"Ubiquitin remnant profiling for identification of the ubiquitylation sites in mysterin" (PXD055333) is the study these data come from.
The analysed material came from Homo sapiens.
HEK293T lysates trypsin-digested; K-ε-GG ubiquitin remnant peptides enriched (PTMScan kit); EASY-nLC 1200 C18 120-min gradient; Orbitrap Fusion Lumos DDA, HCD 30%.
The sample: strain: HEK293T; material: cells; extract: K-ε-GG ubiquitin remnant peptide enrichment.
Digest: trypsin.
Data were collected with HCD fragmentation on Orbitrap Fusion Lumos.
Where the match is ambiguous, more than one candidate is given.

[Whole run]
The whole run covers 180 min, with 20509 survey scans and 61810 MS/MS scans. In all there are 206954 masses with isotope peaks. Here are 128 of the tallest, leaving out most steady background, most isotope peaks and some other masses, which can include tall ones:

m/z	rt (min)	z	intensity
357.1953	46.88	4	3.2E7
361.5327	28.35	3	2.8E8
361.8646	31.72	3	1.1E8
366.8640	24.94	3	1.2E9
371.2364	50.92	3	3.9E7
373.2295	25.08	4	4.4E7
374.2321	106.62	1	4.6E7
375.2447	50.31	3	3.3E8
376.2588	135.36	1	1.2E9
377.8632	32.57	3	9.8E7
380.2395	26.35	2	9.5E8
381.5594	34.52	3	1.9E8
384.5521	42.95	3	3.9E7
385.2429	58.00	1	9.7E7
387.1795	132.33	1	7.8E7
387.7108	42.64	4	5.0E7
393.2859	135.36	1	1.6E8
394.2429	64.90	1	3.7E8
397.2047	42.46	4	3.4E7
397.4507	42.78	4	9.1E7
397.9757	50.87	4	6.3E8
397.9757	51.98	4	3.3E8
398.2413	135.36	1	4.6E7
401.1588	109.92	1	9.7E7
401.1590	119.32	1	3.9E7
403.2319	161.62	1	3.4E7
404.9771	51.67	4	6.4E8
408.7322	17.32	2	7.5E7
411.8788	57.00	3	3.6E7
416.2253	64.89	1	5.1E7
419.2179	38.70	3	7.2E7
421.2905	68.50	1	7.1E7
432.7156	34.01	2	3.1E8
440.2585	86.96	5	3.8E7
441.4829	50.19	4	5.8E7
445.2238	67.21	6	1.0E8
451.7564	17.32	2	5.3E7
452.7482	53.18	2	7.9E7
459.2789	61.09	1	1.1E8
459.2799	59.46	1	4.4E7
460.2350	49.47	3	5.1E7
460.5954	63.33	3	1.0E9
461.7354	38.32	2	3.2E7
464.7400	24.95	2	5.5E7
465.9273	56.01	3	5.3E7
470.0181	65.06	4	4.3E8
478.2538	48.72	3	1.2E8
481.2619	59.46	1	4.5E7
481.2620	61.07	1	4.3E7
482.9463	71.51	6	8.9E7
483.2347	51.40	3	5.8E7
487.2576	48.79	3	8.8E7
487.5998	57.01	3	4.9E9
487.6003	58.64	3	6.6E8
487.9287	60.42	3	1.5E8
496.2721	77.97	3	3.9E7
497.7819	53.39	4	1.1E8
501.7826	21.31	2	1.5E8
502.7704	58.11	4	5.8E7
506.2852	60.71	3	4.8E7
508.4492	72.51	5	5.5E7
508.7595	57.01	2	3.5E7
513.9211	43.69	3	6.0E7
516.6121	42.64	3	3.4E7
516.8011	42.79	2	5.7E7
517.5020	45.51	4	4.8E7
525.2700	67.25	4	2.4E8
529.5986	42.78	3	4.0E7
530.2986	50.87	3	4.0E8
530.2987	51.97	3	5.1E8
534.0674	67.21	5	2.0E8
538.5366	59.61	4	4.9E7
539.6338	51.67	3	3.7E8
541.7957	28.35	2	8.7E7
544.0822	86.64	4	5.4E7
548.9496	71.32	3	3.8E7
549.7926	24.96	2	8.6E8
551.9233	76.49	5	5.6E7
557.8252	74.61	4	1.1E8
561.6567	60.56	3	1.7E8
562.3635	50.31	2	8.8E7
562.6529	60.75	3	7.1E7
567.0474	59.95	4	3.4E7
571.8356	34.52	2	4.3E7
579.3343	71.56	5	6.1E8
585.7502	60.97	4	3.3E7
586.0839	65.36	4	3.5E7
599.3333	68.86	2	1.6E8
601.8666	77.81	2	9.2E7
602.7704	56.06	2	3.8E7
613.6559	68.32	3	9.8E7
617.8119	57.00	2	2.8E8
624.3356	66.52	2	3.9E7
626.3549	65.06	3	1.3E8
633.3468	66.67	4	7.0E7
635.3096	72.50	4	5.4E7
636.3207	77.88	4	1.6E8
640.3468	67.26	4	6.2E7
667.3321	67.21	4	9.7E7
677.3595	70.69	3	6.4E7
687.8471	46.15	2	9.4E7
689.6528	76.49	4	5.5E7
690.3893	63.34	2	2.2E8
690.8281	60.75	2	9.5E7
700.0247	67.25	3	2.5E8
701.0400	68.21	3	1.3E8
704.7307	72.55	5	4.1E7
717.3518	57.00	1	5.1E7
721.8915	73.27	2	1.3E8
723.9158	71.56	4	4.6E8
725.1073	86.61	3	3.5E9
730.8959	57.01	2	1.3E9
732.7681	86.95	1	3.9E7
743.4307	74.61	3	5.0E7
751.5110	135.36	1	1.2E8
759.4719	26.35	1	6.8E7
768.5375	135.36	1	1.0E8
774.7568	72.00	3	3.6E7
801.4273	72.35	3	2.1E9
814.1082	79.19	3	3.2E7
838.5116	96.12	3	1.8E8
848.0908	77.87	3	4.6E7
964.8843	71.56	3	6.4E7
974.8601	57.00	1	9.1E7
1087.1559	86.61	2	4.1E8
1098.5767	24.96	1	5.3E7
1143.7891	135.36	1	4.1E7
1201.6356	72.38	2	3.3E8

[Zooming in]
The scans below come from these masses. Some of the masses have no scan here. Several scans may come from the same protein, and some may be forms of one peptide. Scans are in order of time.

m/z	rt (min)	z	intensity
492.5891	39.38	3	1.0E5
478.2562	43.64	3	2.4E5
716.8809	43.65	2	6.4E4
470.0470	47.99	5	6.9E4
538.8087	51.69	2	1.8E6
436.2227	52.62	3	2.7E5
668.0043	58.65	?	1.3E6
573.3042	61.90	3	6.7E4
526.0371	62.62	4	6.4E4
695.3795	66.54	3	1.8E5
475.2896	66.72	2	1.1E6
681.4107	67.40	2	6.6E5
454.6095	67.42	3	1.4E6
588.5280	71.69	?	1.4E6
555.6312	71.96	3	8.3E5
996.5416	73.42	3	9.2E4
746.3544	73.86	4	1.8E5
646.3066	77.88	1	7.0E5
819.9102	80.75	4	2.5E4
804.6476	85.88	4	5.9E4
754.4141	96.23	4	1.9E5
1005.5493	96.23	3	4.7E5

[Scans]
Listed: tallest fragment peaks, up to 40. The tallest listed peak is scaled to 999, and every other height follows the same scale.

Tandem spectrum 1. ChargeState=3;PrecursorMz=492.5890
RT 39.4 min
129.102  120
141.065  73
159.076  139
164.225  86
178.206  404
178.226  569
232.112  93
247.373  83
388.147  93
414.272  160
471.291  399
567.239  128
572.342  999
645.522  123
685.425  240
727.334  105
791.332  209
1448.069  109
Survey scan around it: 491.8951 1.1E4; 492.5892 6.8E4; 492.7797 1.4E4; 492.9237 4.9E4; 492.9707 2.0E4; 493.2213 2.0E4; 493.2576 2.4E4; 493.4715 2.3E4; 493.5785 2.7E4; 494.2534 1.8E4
Fragment assignments:
129.102 y1-H2O
159.076 a2
414.272 y4
471.291 y5
572.342 y6
685.425 y7
727.334 b7-CH4SO
791.332 b7
Peptide candidates:
- GEM(+15.99)K(+114.04)GSAITGPVAK: strong, 90%
Source protein: Large ribosomal subunit protein uL14 (RPL23, P62829)

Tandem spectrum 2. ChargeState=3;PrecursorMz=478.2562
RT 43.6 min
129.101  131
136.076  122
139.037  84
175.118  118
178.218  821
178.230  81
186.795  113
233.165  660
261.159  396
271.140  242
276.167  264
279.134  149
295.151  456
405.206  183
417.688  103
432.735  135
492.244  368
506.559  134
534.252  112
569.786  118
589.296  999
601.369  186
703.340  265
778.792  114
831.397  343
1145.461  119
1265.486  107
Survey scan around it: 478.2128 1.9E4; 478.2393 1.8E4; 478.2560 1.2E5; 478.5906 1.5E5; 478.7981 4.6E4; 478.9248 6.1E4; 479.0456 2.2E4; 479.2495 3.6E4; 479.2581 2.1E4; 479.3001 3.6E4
Fragment assignments:
175.118 y1
233.165 a2
261.159 b2
276.167 y2
295.151 y5 2+
405.206 y3
492.244 y4
589.296 y5
703.340 y6
831.397 y7
Peptide candidates:
- FLVK(+114.04)QNPSETR: very strong, 99%
Source protein: Centriolar coiled-coil protein of 110 kDa (CCP110, O43303)

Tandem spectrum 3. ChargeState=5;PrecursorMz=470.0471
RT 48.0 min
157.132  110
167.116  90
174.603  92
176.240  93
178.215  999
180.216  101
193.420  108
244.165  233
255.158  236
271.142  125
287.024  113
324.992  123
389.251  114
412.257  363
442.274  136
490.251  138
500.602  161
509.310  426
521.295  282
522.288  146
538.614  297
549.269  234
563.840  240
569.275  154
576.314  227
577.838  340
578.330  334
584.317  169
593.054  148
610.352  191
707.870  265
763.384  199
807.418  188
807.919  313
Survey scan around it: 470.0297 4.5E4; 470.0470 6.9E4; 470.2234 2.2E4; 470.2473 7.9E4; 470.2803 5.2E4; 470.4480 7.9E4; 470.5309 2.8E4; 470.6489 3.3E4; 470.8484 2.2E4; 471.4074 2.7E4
Fragment assignments: -
Peptide candidates: unassigned

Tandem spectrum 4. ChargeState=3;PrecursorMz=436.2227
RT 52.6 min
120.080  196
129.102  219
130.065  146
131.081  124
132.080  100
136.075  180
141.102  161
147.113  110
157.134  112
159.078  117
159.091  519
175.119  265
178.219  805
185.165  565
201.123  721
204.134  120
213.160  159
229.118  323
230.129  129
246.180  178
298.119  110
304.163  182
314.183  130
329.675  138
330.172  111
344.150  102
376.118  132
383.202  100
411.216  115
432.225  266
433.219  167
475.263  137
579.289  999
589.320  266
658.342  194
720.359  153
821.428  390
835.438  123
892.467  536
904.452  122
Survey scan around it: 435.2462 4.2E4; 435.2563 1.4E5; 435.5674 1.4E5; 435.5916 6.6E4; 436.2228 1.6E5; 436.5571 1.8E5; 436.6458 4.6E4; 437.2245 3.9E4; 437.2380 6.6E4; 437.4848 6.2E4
Fragment assignments:
120.080 imm F
159.091 imm W
175.119 y1
201.123 a2
229.118 b2
304.163 y2
314.183 int AK(+114.04)
411.216 y5 2+
432.225 y3
579.289 y4
821.428 y5
892.467 y6
Peptide candidates:
- VEWAK(+114.04)FQER: very strong, 99%
Source protein: Splicing factor 3A subunit 1 (SF3A1, Q15459)

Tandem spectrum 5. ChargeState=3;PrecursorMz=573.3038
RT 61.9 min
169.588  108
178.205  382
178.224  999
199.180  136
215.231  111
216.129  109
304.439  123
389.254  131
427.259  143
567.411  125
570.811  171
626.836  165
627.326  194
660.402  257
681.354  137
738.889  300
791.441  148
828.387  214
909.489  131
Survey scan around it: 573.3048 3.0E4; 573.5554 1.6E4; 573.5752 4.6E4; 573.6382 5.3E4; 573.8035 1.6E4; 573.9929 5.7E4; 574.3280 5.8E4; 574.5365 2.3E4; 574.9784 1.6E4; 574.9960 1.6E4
Fragment assignments:
660.402 y5
681.354 b8
791.441 y6
828.387 b9
Peptide candidates:
- LPAAGVGDM(+15.99)VMATVK(+114.04)K: strong, 85%
Source protein: Large ribosomal subunit protein uL14 (RPL23, P62829)

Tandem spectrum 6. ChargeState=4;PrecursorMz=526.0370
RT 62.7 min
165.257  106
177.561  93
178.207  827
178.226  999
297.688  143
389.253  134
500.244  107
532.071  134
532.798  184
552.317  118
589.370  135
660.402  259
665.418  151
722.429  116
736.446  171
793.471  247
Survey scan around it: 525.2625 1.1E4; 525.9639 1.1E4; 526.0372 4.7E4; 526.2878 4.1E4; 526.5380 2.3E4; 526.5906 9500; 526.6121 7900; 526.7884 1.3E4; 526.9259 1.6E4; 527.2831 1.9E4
Fragment assignments:
297.688 b5 2+
389.253 y2
532.798 b11 2+
589.370 y4
660.402 y5
665.418 b6
736.446 b7
793.471 b8
Peptide candidates:
- LNRLPAAGVGDM(+15.99)VMATVK(+114.04)K: weak, 55%
- LNRLPAAGVGDMVM(+15.99)ATVK(+114.04)K: very weak, 35%
Source protein: Large ribosomal subunit protein uL14 (RPL23, P62829)

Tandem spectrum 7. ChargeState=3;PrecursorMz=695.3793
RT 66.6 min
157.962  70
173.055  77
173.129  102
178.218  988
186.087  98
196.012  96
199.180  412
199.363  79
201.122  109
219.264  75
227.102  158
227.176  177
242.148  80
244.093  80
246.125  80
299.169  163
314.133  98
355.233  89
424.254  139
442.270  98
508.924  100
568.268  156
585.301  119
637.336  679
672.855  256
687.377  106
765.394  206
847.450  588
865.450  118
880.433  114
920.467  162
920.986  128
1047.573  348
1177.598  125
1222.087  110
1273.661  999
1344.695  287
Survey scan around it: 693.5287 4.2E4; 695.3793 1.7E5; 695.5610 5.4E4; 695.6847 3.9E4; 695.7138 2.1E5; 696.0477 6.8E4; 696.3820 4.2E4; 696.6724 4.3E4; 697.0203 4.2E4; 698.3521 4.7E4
Fragment assignments:
173.129 int SI-CO
186.087 int GQ
199.180 a2
201.122 int SI
227.102 int PE
227.176 b2
242.148 int LQ
299.169 int IGQ
314.133 int PES
355.233 b3
424.254 b4-H2O
442.270 b4
637.336 y10 2+
672.855 y11 2+
765.394 y13 2+
847.450 y6
865.450 y15 2+
920.467 y16-H2O 2+
1047.573 y8
1273.661 y10
1344.695 y11
Peptide candidates:
- LLQSIGQAPESISEK(+114.04)ELK: moderate, 75%
- LLQSIGQAPESISEKELK(+114.04): very weak, 10%
Source protein: NEDD8-activating enzyme E1 regulatory subunit (NAE1, Q13564)

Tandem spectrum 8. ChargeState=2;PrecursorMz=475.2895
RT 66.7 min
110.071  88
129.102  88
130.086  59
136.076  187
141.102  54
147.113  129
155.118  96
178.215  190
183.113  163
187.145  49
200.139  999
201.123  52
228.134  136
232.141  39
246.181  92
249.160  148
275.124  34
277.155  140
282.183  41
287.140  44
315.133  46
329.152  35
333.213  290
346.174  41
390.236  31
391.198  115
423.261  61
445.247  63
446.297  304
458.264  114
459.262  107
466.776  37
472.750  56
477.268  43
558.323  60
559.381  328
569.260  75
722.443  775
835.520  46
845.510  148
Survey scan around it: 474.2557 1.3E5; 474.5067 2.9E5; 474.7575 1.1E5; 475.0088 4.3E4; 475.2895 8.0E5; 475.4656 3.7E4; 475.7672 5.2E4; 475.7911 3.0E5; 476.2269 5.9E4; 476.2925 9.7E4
Fragment assignments:
129.102 y1-H2O
130.086 y1-NH3
136.076 imm Y
147.113 y1
183.113 int IS-H2O
200.139 a2
201.123 int IS
228.134 b2
246.181 y2
249.160 int LY-CO
277.155 int LY
333.213 y3
390.236 int LYI
391.198 b3
446.297 y4
466.776 precursor-NH3 2+
477.268 int YIIS
559.381 y5
722.443 y6
835.520 y7
Peptide candidates:
- NLYIISVK: very strong, 99%
Source protein: Large ribosomal subunit protein uL14 (RPL23, P62829)

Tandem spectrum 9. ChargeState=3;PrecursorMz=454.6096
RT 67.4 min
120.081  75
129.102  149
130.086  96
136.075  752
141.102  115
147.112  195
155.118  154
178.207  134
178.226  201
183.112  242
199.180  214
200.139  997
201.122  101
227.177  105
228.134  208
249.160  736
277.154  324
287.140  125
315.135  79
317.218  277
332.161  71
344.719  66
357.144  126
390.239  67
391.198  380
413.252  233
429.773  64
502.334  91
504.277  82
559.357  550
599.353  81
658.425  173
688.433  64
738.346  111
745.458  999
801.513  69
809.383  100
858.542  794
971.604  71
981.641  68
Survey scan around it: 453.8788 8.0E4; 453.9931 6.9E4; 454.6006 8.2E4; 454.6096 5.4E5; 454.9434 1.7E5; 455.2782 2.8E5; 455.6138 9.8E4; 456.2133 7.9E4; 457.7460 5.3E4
Against scan 8, the neutral mass is about 412.24 Da heavier. Shared peaks include scan 8's b2, b3 and y1. Shifted by that mass: scan 8's y2 to 658.425 (y5 here), y3 to 745.458 (y6 here), y4 to 858.542 (y7 here).
Fragment assignments:
129.102 y1-H2O
130.086 y1-NH3
136.075 imm Y
147.112 y1
183.112 int IS-H2O
199.180 int II-CO
200.139 a2
201.122 int IS
227.177 int II
228.134 b2
249.160 int LY-CO
277.154 int LY
317.218 y3
390.239 int LYI
391.198 b3
413.252 int K(+114.04)GI
429.773 y7 2+
504.277 b4
559.357 y4
599.353 b5-H2O
658.425 y5
745.458 y6
858.542 y7
Peptide candidates:
- NLYIISVK(+114.04)GIK: very strong, 99%
Source protein: Large ribosomal subunit protein uL14 (RPL23, P62829)

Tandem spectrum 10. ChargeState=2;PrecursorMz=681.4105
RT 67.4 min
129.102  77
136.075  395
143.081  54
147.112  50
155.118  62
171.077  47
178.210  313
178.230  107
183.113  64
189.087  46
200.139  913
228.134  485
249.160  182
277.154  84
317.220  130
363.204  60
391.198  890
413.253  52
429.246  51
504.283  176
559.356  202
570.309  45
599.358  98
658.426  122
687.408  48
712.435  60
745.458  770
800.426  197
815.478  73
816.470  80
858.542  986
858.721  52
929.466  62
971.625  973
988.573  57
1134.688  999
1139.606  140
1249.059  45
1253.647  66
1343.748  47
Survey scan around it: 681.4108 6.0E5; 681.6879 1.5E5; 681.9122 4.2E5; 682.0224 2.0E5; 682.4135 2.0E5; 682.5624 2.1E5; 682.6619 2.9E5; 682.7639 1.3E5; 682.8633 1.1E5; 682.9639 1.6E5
The same neutral mass as scan 9, at another charge and at about the same time. The peaks in common include that scan's b3, b4, y1, y3, y4, y5, y6 and y7.
Fragment assignments:
129.102 y1-H2O
136.075 imm Y
147.112 y1
200.139 a2
228.134 b2
249.160 int LY-CO
277.154 int LY
317.220 y3
363.204 a3
391.198 b3
413.253 int K(+114.04)GI
429.246 int SVK(+114.04)
504.283 b4
559.356 y4
599.358 b5-H2O
658.426 y5
745.458 y6
858.542 y7
971.625 y8
1134.688 y9
Peptide candidates:
- NLYIISVK(+114.04)GIK: very strong, 99%
Source protein: Large ribosomal subunit protein uL14 (RPL23, P62829)

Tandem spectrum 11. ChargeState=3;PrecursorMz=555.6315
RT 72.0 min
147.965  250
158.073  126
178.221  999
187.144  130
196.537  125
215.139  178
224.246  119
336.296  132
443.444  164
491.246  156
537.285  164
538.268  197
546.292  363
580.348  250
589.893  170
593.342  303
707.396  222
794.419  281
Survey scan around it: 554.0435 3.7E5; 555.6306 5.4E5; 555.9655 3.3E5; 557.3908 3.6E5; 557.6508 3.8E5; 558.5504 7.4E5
Fragment assignments:
215.139 a2
580.348 b4-H2O
593.342 y5
707.396 y6
794.419 y7
Peptide candidates:
- ELK(+114.04)LLC(+57.02)SNSAFLR: strong, 90%
Source protein: NEDD8-activating enzyme E1 regulatory subunit (NAE1, Q13564)

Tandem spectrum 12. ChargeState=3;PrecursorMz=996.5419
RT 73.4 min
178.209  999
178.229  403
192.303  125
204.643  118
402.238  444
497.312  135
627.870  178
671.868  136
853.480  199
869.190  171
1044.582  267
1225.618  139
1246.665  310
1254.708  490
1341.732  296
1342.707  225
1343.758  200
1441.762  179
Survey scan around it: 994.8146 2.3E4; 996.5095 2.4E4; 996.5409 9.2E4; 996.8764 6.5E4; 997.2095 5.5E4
Fragment assignments:
402.238 y4
497.312 b5
627.870 y11 2+
1044.582 y9
1254.708 y11
1341.732 y12
1342.707 y25-NH3 2+
Peptide candidates:
- ASKPLPPAPAPDEYLVSPITGEK(+114.04)IPASK: weak, 60%
Source protein: Splicing factor 3A subunit 1 (SF3A1, Q15459), if the peptide is right

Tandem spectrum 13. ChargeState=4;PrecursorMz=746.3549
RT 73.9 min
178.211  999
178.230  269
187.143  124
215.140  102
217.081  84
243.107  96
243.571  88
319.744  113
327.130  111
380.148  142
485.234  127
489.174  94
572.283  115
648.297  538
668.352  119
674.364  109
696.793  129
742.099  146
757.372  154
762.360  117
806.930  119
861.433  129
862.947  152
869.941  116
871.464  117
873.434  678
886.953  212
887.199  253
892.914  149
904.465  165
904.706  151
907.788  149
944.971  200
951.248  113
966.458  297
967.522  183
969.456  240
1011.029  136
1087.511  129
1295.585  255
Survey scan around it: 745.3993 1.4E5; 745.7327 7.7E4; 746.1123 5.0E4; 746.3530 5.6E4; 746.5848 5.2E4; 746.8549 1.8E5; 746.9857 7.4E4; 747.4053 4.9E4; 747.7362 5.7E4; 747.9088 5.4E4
Fragment assignments:
243.107 b2
327.130 int PND
485.234 b4
572.283 y4
648.297 y10 2+
696.793 y11-NH3 2+
742.099 precursor-NH3 4+
757.372 y17 3+
969.456 y7
1295.585 y10
Peptide candidates:
- QNEINNPK(+114.04)FNFLNPNDPYHAYYR: strong, 90%
Source protein: Splicing factor 3A subunit 1 (SF3A1, Q15459)

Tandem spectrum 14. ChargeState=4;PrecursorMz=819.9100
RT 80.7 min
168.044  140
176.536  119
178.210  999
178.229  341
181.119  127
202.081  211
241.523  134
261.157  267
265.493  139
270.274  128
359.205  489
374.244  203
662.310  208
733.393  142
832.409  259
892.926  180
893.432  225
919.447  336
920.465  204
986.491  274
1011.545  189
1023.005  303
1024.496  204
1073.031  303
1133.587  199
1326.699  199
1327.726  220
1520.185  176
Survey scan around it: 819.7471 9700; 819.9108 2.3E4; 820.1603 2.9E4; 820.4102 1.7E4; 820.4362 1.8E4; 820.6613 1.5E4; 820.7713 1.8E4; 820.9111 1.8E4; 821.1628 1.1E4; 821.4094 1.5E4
Fragment assignments:
662.310 y5
832.409 y7
892.926 b14 2+
893.432 b14 2+ M+1
919.447 y8
1011.545 b9
1023.005 b16 2+
1133.587 y10
Peptide candidates:
- RLDLDIDGLQK(+114.04)ENC(+57.02)PYVITSGITEQER: strong, 90%
Source protein: Centriolar coiled-coil protein of 110 kDa (CCP110, O43303)

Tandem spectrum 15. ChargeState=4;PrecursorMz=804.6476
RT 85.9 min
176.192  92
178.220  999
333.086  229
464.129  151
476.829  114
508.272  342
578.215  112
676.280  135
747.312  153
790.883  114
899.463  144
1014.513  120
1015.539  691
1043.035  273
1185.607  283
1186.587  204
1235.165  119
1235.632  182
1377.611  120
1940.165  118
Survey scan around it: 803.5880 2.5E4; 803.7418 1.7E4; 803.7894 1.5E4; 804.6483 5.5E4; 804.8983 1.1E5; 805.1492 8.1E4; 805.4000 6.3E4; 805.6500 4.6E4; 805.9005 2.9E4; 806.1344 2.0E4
Fragment assignments:
333.086 b3
464.129 b4
508.272 y7 2+
676.280 b6
747.312 b7
899.463 y15 2+
1015.539 y7
1043.035 y18 2+
1185.607 y21 2+
Peptide candidates:
- C(+57.02)GDMIVAVN(+0.98)GLSTVGMSHSALVPMLK(+114.04)EQR: strong, 90%
Source protein: Ligand of Numb protein X 2 (LNX2, Q8N448)

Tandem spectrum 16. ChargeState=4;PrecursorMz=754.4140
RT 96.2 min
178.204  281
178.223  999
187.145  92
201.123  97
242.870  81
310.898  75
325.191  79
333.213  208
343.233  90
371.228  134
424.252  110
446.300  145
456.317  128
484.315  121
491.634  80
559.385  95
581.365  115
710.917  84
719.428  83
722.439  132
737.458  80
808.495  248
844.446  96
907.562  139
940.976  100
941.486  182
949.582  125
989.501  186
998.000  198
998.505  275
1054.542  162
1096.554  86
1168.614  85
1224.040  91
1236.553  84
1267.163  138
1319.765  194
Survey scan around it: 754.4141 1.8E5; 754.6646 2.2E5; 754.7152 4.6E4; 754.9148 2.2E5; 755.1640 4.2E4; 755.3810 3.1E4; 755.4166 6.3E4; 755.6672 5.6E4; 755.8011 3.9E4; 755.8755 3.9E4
Relative to scan 8, this peptide measures about 2065.06 Da heavier. Recurring here: that scan's y3, y4, y5 and y6.
Fragment assignments:
201.123 b2
333.213 y3
343.233 a4
371.228 b4
424.252 int PVGAV
446.300 y4
456.317 a5
484.315 b5
559.385 y5
581.365 b6
710.917 y12 2+
722.439 y6
737.458 b8
808.495 b9
844.446 y23 3+
907.562 b10
940.976 y16 2+
949.582 y8
989.501 y17-NH3 2+
998.000 y17 2+
998.505 y17 2+ M+1
1054.542 y18 2+
1319.765 y11
Peptide candidates:
- ISLGLPVGAVINC(+57.02)ADNTGAK(+114.04)NLYIISVK: very strong, 99%
Source protein: Large ribosomal subunit protein uL14 (RPL23, P62829)

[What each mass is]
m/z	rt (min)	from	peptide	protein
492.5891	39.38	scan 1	GEM(+15.99)K(+114.04)GSAITGPVAK	RPL23
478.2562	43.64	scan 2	FLVK(+114.04)QNPSETR	CCP110
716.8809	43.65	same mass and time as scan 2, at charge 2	FLVK(+114.04)QNPSETR	CCP110
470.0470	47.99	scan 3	unknown	-
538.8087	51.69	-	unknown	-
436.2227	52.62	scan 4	VEWAK(+114.04)FQER	SF3A1
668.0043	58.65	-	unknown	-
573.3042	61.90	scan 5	LPAAGVGDM(+15.99)VMATVK(+114.04)K	RPL23
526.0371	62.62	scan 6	LNRLPAAGVGDM(+15.99)VMATVK(+114.04)K (site uncertain)	RPL23
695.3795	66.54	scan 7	LLQSIGQAPESISEK(+114.04)ELK (site uncertain)	NAE1
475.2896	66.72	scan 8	NLYIISVK	RPL23
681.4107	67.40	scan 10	NLYIISVK(+114.04)GIK	RPL23
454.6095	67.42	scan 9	NLYIISVK(+114.04)GIK	RPL23
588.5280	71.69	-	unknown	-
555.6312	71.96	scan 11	ELK(+114.04)LLC(+57.02)SNSAFLR	NAE1
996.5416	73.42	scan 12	ASKPLPPAPAPDEYLVSPITGEK(+114.04)IPASK (uncertain)	SF3A1, if the peptide is right
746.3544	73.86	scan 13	QNEINNPK(+114.04)FNFLNPNDPYHAYYR	SF3A1
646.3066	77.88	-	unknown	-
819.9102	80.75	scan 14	RLDLDIDGLQK(+114.04)ENC(+57.02)PYVITSGITEQER	CCP110
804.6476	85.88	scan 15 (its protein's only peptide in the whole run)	C(+57.02)GDMIVAVN(+0.98)GLSTVGMSHSALVPMLK(+114.04)EQR	LNX2 (rests on one peptide)
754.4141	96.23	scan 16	ISLGLPVGAVINC(+57.02)ADNTGAK(+114.04)NLYIISVK	RPL23
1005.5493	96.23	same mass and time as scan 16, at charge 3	ISLGLPVGAVINC(+57.02)ADNTGAK(+114.04)NLYIISVK	RPL23

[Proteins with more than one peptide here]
- Scans 1, 5, 6, 8, 9, 10 and 16: 6 peptides of Large ribosomal subunit protein uL14 (RPL23, P62829). These scans cover residues 16-46, 49-67 and 110-123 of its 140 residues.
- Scans 2 and 14: 2 peptides of Centriolar coiled-coil protein of 110 kDa (CCP110, O43303). These scans cover residues 587-613 and 937-947 of its 1012 residues.
- Scans 4 and 13: 2 peptides of Splicing factor 3A subunit 1 (SF3A1, Q15459). These scans cover residues 73-95 and 247-255 of its 793 residues. Scan 12 may belong here too.
- Scans 7 and 11: 2 peptides of NEDD8-activating enzyme E1 regulatory subunit (NAE1, Q13564). These scans cover residues 364-391 of its 534 residues.